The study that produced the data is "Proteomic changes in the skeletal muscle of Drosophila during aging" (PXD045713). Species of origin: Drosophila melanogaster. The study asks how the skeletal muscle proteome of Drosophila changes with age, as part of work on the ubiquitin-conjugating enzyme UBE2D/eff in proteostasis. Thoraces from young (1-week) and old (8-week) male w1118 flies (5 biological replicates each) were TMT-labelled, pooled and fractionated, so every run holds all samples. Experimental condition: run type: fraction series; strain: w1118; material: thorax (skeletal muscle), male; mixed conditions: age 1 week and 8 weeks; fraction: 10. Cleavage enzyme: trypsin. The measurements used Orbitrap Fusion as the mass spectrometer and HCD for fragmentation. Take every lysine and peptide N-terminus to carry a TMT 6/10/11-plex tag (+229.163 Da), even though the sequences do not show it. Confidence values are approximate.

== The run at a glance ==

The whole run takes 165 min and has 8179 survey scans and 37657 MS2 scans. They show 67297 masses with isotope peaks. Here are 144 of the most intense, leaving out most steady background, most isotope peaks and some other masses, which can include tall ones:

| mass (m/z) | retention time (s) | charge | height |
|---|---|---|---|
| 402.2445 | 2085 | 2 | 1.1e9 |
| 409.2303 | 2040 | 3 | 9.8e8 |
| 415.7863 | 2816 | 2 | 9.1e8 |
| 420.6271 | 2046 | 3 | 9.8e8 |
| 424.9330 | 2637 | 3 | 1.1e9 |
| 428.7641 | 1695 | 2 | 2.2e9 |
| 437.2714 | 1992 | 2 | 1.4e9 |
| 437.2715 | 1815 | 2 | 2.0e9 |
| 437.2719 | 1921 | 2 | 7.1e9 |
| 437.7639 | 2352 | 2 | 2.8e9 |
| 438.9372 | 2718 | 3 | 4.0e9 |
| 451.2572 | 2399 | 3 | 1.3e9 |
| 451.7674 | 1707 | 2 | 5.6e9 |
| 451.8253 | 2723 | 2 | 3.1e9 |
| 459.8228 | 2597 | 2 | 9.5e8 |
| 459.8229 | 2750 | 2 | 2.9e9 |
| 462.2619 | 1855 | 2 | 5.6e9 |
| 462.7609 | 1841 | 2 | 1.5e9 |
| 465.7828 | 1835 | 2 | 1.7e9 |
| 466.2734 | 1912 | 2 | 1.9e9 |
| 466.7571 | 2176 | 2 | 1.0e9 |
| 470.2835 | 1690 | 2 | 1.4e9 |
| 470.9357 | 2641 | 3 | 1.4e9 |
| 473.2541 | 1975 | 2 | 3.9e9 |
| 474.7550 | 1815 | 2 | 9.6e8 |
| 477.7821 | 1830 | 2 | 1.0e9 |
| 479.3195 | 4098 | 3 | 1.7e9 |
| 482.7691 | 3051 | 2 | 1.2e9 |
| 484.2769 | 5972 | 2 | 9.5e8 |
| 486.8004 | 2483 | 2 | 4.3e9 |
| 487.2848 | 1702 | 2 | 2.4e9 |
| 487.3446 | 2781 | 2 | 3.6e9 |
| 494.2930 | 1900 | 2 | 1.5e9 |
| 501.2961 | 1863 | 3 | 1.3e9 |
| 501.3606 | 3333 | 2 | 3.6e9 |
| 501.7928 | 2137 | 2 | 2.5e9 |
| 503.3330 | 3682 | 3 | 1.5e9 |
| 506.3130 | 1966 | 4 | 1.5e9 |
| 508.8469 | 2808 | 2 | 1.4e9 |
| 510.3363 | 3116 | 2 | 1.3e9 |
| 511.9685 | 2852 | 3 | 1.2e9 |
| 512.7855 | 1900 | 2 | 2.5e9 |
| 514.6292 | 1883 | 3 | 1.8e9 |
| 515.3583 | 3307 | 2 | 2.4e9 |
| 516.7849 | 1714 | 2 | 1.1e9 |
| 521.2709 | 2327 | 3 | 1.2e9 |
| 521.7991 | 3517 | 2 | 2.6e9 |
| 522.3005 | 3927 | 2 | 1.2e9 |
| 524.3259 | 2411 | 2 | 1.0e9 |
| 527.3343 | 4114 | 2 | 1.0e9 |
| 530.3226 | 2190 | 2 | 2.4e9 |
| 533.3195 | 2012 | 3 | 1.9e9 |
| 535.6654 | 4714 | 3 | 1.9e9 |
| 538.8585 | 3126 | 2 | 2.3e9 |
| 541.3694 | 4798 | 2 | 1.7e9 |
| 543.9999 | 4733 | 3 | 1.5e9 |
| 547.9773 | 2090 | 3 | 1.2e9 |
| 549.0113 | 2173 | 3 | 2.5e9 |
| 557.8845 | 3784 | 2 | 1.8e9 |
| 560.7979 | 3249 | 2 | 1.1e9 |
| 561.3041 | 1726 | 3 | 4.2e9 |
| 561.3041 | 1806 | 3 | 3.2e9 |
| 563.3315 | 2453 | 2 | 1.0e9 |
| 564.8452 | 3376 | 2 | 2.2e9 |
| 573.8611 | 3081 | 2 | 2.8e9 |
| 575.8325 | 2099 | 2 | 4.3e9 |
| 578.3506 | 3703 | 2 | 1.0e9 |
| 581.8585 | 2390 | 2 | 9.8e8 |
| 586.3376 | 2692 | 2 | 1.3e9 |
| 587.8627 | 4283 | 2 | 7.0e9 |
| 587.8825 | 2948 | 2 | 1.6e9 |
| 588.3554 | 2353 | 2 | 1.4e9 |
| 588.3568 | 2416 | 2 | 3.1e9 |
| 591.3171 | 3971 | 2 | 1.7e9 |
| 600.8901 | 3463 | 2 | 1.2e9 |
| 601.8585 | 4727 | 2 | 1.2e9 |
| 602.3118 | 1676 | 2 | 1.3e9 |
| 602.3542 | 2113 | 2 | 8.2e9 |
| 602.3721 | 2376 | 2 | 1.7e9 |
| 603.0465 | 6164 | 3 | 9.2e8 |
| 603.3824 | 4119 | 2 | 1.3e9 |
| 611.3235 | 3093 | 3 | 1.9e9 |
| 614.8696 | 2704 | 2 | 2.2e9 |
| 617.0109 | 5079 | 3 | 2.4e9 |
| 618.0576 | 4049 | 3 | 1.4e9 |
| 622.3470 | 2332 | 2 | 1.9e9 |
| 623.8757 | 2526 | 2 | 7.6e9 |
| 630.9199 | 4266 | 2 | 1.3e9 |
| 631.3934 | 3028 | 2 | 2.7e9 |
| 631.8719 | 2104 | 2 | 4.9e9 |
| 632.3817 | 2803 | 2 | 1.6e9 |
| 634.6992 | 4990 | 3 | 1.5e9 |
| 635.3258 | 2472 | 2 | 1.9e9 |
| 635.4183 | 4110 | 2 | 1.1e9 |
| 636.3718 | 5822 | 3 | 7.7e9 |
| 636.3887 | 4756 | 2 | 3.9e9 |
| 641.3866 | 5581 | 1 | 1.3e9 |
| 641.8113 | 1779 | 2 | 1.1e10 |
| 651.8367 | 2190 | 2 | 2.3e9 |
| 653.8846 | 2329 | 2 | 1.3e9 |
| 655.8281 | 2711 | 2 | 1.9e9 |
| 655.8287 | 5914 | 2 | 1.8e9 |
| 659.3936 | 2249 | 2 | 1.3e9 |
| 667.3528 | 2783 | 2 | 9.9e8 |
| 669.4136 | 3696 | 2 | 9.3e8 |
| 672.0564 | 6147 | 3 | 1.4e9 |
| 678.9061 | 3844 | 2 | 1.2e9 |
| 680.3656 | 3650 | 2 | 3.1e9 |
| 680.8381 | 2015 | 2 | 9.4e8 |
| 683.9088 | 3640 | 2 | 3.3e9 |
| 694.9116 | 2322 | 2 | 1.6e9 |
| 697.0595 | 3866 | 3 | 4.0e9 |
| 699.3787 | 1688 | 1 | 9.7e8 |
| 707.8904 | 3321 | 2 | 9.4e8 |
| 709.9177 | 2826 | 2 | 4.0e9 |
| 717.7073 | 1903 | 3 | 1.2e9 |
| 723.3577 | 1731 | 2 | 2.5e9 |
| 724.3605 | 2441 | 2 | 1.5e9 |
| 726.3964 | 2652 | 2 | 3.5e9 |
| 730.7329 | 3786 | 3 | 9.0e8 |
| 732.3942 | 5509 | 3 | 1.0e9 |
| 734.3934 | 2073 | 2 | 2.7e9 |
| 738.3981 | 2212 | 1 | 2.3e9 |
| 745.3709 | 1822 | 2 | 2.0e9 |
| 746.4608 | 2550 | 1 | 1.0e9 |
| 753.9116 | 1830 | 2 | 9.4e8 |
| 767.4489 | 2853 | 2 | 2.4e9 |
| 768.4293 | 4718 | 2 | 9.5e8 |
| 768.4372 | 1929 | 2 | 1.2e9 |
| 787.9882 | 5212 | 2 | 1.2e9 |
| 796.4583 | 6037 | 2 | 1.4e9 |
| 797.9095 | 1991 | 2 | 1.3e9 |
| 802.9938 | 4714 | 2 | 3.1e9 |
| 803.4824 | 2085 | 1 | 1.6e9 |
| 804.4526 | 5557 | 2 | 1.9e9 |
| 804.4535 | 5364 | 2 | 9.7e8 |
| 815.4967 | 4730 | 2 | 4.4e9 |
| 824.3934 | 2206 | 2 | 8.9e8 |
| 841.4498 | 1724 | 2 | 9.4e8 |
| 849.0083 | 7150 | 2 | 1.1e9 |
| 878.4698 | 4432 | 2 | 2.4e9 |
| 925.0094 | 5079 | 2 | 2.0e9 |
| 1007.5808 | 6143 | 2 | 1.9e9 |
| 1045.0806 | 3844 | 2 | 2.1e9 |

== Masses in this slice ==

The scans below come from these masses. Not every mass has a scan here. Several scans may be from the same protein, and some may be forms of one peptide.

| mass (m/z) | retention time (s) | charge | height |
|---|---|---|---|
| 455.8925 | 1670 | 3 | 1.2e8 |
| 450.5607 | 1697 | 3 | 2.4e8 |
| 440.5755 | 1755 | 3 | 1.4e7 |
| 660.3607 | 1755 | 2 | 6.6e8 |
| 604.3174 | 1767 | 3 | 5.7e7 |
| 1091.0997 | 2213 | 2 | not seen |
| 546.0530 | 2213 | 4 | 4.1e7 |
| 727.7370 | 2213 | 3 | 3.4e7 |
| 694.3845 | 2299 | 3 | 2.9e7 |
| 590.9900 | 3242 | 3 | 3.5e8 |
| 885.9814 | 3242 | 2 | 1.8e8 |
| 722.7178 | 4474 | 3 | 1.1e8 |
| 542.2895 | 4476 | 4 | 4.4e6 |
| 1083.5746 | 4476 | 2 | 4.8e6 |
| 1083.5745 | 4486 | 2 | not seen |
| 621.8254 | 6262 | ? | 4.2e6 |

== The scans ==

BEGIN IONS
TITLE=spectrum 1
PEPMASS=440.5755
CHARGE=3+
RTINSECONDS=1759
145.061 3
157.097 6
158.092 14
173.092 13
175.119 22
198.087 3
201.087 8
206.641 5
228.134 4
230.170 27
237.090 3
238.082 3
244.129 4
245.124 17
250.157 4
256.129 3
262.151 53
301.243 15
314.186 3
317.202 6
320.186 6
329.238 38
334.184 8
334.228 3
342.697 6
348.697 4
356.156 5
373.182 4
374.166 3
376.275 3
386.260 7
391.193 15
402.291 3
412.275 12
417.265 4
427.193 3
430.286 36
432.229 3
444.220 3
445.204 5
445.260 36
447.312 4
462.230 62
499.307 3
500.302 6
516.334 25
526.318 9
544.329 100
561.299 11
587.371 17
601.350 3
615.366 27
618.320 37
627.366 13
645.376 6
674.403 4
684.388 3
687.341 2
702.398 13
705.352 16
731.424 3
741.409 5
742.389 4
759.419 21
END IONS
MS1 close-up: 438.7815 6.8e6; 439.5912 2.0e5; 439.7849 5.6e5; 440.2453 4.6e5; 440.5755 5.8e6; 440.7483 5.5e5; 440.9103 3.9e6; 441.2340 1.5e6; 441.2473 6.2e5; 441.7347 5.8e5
Candidates:
* VTNASGVAESR: 0.99
Marked peaks:
145.061 internal-SG
157.097 internal-GV
158.092 y1-NH3
173.092 internal-AE-CO
175.119 y1
201.087 internal-AE
228.134 internal-GVA
230.170 tag ion
244.129 internal-SGV
245.124 y2-NH3
262.151 y2
301.243 a1
329.238 b1
373.182 y3-H2O
374.166 y3-NH3
391.193 y3
402.291 a2
412.275 b2-H2O
430.286 b2
444.220 y4-H2O
445.204 y4-NH3
462.230 y4
516.334 a3
526.318 b3-H2O
544.329 b3
561.299 y5
587.371 a4
615.366 b4
618.320 y6
674.403 a5
684.388 b5-H2O
687.341 y7-H2O
702.398 b5
705.352 y7
731.424 a6
741.409 b6-H2O
742.389 b6-NH3
759.419 b6

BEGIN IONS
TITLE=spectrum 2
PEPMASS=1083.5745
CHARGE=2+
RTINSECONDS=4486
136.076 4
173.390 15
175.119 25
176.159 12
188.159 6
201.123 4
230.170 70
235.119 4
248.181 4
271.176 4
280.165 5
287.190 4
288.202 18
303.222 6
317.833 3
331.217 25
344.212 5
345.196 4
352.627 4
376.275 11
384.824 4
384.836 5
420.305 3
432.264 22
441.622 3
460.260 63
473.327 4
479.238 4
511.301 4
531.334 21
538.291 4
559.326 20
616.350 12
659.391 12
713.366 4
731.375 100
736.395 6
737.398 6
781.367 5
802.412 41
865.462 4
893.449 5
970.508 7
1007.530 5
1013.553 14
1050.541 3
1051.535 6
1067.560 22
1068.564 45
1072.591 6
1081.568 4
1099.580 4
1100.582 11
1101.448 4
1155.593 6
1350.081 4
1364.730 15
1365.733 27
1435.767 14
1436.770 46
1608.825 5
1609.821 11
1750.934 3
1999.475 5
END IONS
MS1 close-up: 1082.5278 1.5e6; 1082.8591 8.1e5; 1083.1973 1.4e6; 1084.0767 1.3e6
Candidates:
* TEVGDAPISPPHFTAELR: 0.99
Marked peaks:
175.119 y1
201.123 internal-IS
230.170 tag ion
235.119 internal-PH
271.176 y2-NH3
288.202 y2
303.222 a1
331.217 b1
432.264 a2
460.260 b2
479.238 internal-PPHF
531.334 a3
559.326 b3
616.350 b4
713.366 b5-H2O
731.375 b5
736.395 y6
802.412 b6
970.508 y8
1050.541 y9-NH3
1067.560 y9
1081.568 b9-H2O
1099.580 b9
1364.730 y12
1435.767 y13

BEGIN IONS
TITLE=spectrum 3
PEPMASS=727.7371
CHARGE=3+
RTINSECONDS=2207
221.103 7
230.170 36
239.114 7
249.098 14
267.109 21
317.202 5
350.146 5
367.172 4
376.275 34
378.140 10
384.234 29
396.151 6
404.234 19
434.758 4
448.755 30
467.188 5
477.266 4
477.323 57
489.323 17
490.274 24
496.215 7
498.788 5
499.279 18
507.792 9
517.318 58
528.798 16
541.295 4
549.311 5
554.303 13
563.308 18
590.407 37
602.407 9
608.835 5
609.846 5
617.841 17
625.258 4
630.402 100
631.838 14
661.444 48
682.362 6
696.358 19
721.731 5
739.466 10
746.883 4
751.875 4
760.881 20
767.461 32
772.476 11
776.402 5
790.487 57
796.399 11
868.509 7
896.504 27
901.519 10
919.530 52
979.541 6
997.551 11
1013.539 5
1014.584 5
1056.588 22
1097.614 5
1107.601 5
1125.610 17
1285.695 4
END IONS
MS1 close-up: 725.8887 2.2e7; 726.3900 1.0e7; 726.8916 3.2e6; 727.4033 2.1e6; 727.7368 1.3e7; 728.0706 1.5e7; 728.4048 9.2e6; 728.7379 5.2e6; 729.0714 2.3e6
Candidates:
* SSIIHETQHEEALTK: 0.99
Marked peaks:
230.170 tag ion
239.114 internal-HE-CO
249.098 internal-HE-H2O
267.109 internal-HE
317.202 b1
367.172 internal-TQH
376.275 y1
378.140 internal-HEE-H2O
384.234 b5²⁺
396.151 internal-HEE
404.234 b2
448.755 b6²⁺
467.188 internal-HEEA
477.323 y2
489.323 a3
490.274 b7-H2O²⁺
496.215 internal-HETQ
499.279 b7²⁺
517.318 b3
528.798 y7²⁺
554.303 b8-H2O²⁺
563.308 b8²⁺
590.407 y3
602.407 a4
630.402 b4
631.838 b9²⁺
661.444 y4
696.358 b10²⁺
721.731 p-H2O³⁺
739.466 a5
751.875 b11-H2O²⁺
760.881 b11²⁺
767.461 b5
772.476 y5-H2O
776.402 y11²⁺
790.487 y5
796.399 b12²⁺
868.509 a6
896.504 b6
901.519 y6-H2O
919.530 y6
979.541 b7-H2O
997.551 b7
1056.588 y7
1097.614 a8
1107.601 b8-H2O
1125.610 b8
1285.695 y9

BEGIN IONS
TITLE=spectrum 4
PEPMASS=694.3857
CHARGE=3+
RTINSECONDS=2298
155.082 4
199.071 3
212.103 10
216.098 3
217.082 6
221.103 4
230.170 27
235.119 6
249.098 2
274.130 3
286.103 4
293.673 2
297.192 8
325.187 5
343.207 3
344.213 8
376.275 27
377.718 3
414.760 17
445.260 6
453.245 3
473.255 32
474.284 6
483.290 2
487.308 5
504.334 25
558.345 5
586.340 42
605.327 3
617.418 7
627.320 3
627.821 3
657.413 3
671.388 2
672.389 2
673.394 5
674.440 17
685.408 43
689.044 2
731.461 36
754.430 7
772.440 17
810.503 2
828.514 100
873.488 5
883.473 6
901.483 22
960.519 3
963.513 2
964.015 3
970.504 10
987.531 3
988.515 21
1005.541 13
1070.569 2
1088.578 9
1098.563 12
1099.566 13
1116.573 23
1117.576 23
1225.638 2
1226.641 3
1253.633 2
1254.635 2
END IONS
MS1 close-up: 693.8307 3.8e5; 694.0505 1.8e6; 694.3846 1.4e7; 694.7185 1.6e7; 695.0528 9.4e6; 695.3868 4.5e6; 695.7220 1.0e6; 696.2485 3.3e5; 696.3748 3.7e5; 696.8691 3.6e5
Candidates:
* NEIVSESQHPGGLQK: 0.99
Marked peaks:
155.082 internal-PG
199.071 internal-SE-H2O
212.103 internal-PGG
216.098 internal-SQ
217.082 internal-SE
230.170 tag ion
235.119 internal-HP
325.187 internal-PGGL
344.213 b1
376.275 y1
414.760 y6²⁺
445.260 a2
453.245 internal-PGGLQ
473.255 b2
483.290 y7²⁺
487.308 y2-NH3
504.334 y2
558.345 a3
586.340 b3
617.418 y3
627.320 b9²⁺
627.821 b9²⁺+i
657.413 y4-NH3
674.440 y4
685.408 b4
731.461 y5
754.430 b5-H2O
772.440 b5
828.514 y6
873.488 a6
883.473 b6-H2O
901.483 b6
960.519 a7
970.504 b7-H2O
988.515 b7
1088.578 a8
1098.563 b8-H2O
1099.566 b8-H2O+i
1116.573 b8
1117.576 b8+i
1225.638 a9
1226.641 a9+i
1253.633 b9
1254.635 b9+i

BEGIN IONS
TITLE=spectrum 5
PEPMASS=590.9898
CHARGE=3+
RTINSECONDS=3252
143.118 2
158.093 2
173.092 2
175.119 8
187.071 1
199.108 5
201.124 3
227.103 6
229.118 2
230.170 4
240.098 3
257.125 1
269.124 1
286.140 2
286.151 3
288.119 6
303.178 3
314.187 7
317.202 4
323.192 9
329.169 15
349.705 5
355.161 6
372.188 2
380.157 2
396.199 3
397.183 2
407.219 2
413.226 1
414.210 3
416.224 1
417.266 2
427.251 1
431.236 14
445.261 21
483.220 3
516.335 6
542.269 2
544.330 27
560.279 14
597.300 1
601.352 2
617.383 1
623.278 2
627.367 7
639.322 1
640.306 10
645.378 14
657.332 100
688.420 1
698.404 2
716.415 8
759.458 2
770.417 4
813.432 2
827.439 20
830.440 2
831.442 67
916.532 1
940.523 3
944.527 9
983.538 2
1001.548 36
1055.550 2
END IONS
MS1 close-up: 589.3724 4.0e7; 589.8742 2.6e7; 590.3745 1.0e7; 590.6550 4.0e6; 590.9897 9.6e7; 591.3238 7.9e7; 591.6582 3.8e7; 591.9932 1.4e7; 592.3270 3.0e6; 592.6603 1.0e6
Candidates:
* SQVTADLGIPEQQR: 0.99
Marked peaks:
158.093 y1-NH3
173.092 internal-TA
175.119 y1
187.071 internal-AD
199.108 internal-PE-CO
201.124 internal-VT
227.103 internal-PE
229.118 internal-DL
230.170 tag ion
257.125 internal-QQ
286.140 internal-DLG
286.151 y2-NH3
288.119 internal-TAD
303.178 y2
317.202 b1
329.169 y5²⁺
355.161 internal-PEQ
413.226 y3-H2O
414.210 y3-NH3
417.266 a2
427.251 b2-H2O
431.236 y3
445.261 b2
483.220 internal-PEQQ
516.335 a3
542.269 y4-H2O
544.330 b3
560.279 y4
617.383 a4
627.367 b4-H2O
639.322 y5-H2O
640.306 y5-NH3
645.378 b4
657.332 y5
688.420 a5
698.404 b5-H2O
716.415 b5
770.417 y6
813.432 b6-H2O
827.439 y7
831.442 b6
916.532 a7
940.523 y8
944.527 b7
983.538 b8-H2O
1001.548 b8
1055.550 y9

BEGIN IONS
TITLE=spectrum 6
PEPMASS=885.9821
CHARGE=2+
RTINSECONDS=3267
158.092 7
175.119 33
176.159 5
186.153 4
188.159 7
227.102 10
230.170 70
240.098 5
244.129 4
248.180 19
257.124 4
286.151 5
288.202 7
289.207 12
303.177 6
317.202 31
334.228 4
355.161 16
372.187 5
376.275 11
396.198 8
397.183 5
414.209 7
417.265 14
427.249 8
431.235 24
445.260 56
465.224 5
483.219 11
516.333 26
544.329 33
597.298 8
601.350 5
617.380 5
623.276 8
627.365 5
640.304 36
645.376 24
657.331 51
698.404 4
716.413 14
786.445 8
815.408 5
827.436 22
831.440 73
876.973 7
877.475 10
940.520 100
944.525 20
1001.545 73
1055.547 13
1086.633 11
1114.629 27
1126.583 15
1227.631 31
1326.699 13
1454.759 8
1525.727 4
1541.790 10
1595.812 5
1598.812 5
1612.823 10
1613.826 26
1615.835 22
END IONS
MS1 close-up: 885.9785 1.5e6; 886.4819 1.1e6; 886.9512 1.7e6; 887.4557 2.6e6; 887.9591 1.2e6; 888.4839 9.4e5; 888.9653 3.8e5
Same neutral mass as scan 5, at another charge and at about the same time. Recurring here: that scan's b8, y1, y2, y3, y5, y7, y8 and y9.
Candidates:
* SQVTADLGIPEQQR: 0.99
Marked peaks:
158.092 y1-NH3
175.119 y1
227.102 internal-PE
230.170 tag ion
257.124 internal-QQ
286.151 y2-NH3
289.207 a1
303.177 y2
317.202 b1
355.161 internal-PEQ
414.209 y3-NH3
417.265 a2
427.249 b2-H2O
431.235 y3
445.260 b2
483.219 internal-PEQQ
516.333 a3
544.329 b3
617.380 a4
627.365 b4-H2O
640.304 y5-NH3
645.376 b4
657.331 y5
698.404 b5-H2O
716.413 b5
827.436 y7
831.440 b6
876.973 p-H2O²⁺
877.475 p-NH3²⁺
940.520 y8
944.525 b7
1001.545 b8
1055.547 y9
1086.633 a9
1114.629 b9
1126.583 y10
1227.631 y11
1326.699 y12
1454.759 y13

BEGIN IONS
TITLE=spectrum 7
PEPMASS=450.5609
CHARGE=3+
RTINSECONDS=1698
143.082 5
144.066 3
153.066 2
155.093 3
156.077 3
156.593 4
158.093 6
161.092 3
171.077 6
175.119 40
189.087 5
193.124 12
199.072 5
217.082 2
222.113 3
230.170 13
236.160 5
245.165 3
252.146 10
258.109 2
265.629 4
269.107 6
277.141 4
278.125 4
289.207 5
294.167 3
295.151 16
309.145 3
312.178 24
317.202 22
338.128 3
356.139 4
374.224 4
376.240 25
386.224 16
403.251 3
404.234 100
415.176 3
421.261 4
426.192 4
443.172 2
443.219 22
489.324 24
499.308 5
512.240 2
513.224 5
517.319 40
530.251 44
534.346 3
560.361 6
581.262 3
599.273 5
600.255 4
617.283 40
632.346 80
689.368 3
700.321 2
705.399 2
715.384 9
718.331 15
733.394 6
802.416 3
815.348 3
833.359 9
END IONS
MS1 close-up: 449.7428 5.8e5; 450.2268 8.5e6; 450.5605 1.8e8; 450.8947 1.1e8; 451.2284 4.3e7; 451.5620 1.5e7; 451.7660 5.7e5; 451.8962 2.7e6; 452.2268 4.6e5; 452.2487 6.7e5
Candidates:
* SSIDTSSMHR: 0.99
Marked peaks:
156.593 y2²⁺
158.093 y1-NH3
161.092 internal-TS-CO
171.077 internal-TS-H2O
175.119 y1
189.087 internal-TS
199.072 internal-DT-H2O
217.082 internal-DT
222.113 y3²⁺
230.170 tag ion
265.629 y4²⁺
269.107 internal-MH
289.207 a1
294.167 y2-H2O
295.151 y2-NH3
309.145 y5²⁺
312.178 y2
317.202 b1
338.128 internal-SMH-H2O
356.139 internal-SMH
376.240 a2
386.224 b2-H2O
404.234 b2
426.192 y3-NH3
443.172 internal-SSMH
443.219 y3
489.324 a3
499.308 b3-H2O
512.240 y4-H2O
513.224 y4-NH3
517.319 b3
530.251 y4
599.273 y5-H2O
600.255 y5-NH3
617.283 y5
632.346 b4
700.321 y6-H2O
705.399 a5
715.384 b5-H2O
718.331 y6
733.394 b5
802.416 b6-H2O
815.348 y7-H2O
833.359 y7

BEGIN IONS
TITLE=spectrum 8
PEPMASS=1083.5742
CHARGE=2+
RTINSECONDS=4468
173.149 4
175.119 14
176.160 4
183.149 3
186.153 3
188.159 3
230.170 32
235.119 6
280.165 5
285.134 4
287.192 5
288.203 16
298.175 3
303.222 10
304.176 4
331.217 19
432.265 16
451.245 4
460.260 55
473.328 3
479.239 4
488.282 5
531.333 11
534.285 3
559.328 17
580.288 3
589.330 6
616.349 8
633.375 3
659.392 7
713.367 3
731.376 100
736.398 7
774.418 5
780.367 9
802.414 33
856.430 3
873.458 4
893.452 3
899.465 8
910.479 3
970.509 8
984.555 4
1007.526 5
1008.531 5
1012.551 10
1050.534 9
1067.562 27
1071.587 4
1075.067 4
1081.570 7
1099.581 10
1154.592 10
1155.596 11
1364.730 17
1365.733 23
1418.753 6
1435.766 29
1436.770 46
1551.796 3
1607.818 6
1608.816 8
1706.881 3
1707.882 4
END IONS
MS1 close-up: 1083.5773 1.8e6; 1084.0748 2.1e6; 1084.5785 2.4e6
The same precursor as scan 2 and at about the same time. Shared peaks include that scan's b9, y1, y2, y6, y8, y9, y12 and y13.
Candidates:
* TEVGDAPISPPHFTAELR: 0.99
Marked peaks:
175.119 y1
230.170 tag ion
235.119 internal-PH
280.165 internal-PIS-H2O
285.134 internal-HF
288.203 y2
298.175 internal-PIS
303.222 a1
331.217 b1
432.265 a2
460.260 b2
479.239 internal-PPHF
488.282 y4
531.333 a3
534.285 y9²⁺
559.328 b3
580.288 internal-PPHFT
589.330 y5
616.349 b4
713.367 b5-H2O
731.376 b5
736.398 y6
774.418 a6
802.414 b6
856.430 y7-NH3
873.458 y7
899.465 b7
970.509 y8
984.555 a8
1012.551 b8
1050.534 y9-NH3
1067.562 y9
1071.587 a9
1075.067 p-NH3²⁺
1081.570 b9-H2O
1099.581 b9
1154.592 y10
1155.596 y10+i
1364.730 y12
1365.733 y12+i
1418.753 y13-NH3
1435.766 y13
1436.770 y13+i
1607.818 y15
1608.816 y15+i
1706.881 y16
1707.882 y16+i

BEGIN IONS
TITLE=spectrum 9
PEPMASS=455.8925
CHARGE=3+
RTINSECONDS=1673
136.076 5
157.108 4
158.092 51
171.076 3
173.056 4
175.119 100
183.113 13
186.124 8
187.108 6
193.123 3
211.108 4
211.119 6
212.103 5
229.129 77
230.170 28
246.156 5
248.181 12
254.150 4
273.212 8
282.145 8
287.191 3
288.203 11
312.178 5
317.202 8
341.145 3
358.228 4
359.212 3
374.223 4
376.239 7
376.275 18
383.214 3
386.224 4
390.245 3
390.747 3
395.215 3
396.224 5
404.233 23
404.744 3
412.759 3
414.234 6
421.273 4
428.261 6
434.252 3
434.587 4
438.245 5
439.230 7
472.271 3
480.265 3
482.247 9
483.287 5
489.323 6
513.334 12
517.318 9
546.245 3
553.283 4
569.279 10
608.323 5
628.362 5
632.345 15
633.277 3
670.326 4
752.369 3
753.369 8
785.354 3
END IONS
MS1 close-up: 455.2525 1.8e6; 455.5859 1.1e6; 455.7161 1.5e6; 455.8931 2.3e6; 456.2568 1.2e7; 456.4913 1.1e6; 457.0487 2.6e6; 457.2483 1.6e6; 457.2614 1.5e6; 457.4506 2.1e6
Relative to scan 7, this peptide measures about 15.99 Da heavier. Shared peaks include that scan's b1, b2, b3, b4, y1 and y2. Shifted by that mass: that scan's y4 to 546.245, y5 to 633.277.
Candidates:
* SSIDTSSM[+15.9949]HR: 0.99
Marked peaks:
157.108 y1-H2O
158.092 y1-NH3
175.119 y1
230.170 tag ion
312.178 y2
317.202 b1
376.239 a2
386.224 b2-H2O
395.215 y3-CH4SO
404.233 b2
482.247 y4-CH4SO
489.323 a3
517.318 b3
546.245 y4
569.279 y5-CH4SO
632.345 b4
633.277 y5
670.326 y6-CH4SO
785.354 y7-CH4SO

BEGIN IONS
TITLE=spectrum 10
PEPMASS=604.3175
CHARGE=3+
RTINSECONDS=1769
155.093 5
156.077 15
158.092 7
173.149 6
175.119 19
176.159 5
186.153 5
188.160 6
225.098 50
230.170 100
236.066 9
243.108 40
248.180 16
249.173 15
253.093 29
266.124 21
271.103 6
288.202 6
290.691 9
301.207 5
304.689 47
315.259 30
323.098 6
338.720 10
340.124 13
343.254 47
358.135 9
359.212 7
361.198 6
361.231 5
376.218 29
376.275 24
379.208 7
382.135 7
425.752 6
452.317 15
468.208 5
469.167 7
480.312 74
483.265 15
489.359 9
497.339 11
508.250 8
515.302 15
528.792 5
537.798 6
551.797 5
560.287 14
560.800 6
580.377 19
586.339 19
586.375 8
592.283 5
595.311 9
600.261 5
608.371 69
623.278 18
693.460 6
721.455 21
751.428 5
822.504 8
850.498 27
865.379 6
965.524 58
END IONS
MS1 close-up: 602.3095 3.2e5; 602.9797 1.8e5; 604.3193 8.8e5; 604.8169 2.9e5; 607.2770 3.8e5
Candidates:
* IHQLEDHSRYQR: 0.90
Marked peaks:
158.092 y1-NH3
175.119 y1
225.098 internal-HS
230.170 tag ion
253.093 internal-DH
266.124 internal-HQ
304.689 b3²⁺
315.259 a1
340.124 internal-DHS
343.254 b1
361.231 b4²⁺
379.208 internal-HQL
382.135 internal-EDH
425.752 b5²⁺
452.317 a2
469.167 internal-EDHS
480.312 b2
483.265 b6²⁺
508.250 internal-HQLE
551.797 b7²⁺
580.377 a3
595.311 b8²⁺
608.371 b3
693.460 a4
721.455 b4
822.504 a5
850.498 b5
965.524 b6

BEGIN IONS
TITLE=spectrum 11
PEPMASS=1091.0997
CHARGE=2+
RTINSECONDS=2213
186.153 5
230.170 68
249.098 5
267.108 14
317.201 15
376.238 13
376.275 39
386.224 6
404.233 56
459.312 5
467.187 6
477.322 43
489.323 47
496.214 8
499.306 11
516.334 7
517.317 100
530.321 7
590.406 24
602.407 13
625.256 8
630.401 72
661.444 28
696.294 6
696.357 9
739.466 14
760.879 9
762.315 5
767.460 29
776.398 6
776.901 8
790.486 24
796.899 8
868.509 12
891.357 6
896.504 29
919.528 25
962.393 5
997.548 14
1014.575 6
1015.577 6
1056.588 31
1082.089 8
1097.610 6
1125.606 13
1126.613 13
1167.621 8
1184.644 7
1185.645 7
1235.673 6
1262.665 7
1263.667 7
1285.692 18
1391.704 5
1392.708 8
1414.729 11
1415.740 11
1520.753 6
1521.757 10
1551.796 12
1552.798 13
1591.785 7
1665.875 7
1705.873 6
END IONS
The same neutral mass as scan 3, in a different charge state and at about the same time. Recurring here: that scan's y2, y3, y4, y5, y6, y7, y9 and y11²⁺.
Candidates:
* SSIIHETQHEEALTK: 0.99
Marked peaks:
230.170 tag ion
249.098 internal-HE-H2O
267.108 internal-HE
317.201 b1
376.238 a2
376.275 y1
386.224 b2-H2O
404.233 b2
459.312 y2-H2O
467.187 internal-HEEA
477.322 y2
489.323 a3
496.214 internal-HETQ
499.306 b3-H2O
517.317 b3
590.406 y3
602.407 a4
630.401 b4
661.444 y4
696.357 b10²⁺
739.466 a5
760.879 b11²⁺
767.460 b5
776.398 y11²⁺
776.901 y11²⁺+i
790.486 y5
868.509 a6
896.504 b6
919.528 y6
997.548 b7
1056.588 y7
1082.089 p-H2O²⁺
1097.610 a8
1125.606 b8
1126.613 b8+i
1167.621 y8-NH3
1184.644 y8
1185.645 y8+i
1262.665 b9
1263.667 b9+i
1285.692 y9
1391.704 b10
1392.708 b10+i
1414.729 y10
1415.740 y10+i
1520.753 b11
1521.757 b11+i
1551.796 y11
1552.798 y11+i
1591.785 b12

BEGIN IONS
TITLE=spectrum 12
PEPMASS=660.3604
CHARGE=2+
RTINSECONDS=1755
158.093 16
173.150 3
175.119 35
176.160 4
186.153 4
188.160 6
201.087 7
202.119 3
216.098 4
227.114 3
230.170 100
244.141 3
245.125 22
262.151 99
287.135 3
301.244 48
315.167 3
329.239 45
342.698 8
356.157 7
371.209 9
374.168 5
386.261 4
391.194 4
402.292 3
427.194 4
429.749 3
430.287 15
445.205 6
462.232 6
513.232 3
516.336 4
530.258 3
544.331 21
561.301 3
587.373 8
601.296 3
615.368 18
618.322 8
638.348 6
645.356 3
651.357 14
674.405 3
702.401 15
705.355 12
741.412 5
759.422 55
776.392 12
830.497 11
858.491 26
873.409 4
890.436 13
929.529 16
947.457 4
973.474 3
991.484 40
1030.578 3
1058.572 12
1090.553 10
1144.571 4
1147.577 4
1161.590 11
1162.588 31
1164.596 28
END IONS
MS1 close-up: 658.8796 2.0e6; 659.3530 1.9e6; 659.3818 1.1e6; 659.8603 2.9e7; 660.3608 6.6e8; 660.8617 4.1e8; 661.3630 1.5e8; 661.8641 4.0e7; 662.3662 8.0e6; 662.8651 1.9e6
The same neutral mass as scan 1, at another charge and at about the same time. The peaks in common include that scan's b6, y1, y2, y3, y4, y5, y6 and y7.
Candidates:
* VTNASGVAESR: 0.99
Marked peaks:
158.093 y1-NH3
175.119 y1
201.087 internal-AE
216.098 internal-TN
230.170 tag ion
244.141 y2-H2O
245.125 y2-NH3
262.151 y2
287.135 internal-TNA
301.244 a1
315.167 internal-ASGV
329.239 b1
374.168 y3-NH3
391.194 y3
402.292 a2
430.287 b2
445.205 y4-NH3
462.232 y4
516.336 a3
544.331 b3
561.301 y5
587.373 a4
601.296 y6-NH3
615.368 b4
618.322 y6
651.357 p-H2O²⁺
674.405 a5
702.401 b5
705.355 y7
741.412 b6-H2O
759.422 b6
776.392 y8
830.497 a7
858.491 b7
873.409 y9-NH3
890.436 y9
929.529 b8
973.474 y10-H2O
991.484 y10
1030.578 a9
1058.572 b9

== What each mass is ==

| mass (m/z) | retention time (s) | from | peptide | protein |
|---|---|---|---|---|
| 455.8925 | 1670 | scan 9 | SSIDTSSM[+15.9949]HR | sls |
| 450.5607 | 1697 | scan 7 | SSIDTSSMHR | sls |
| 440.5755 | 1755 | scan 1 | VTNASGVAESR | sls |
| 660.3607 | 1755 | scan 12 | VTNASGVAESR | sls |
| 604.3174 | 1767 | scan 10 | IHQLEDHSRYQR | sls |
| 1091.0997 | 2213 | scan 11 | SSIIHETQHEEALTK | sls |
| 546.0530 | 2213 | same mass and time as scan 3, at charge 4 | SSIIHETQHEEALTK | sls |
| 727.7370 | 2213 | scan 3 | SSIIHETQHEEALTK | sls |
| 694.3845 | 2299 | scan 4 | NEIVSESQHPGGLQK | sls |
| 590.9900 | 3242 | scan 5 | SQVTADLGIPEQQR | sls |
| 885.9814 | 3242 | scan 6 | SQVTADLGIPEQQR | sls |
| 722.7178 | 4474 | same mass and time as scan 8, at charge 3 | TEVGDAPISPPHFTAELR | sls |
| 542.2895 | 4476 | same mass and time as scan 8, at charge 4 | TEVGDAPISPPHFTAELR | sls |
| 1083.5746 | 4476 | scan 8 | TEVGDAPISPPHFTAELR | sls |
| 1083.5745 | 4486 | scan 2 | TEVGDAPISPPHFTAELR | sls |
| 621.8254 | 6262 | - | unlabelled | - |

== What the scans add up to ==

- Scans 1, 2, 3, 4, 5, 6, 7, 8, 9, 10, 11 and 12: 7 peptides of Titin (sls, Q9I7U4). These scans cover residues 694-704, 847-860, 986-1000, 1120-1129, 1801-1812, 1920-1934 and 2212-2229 of its 18141 residues.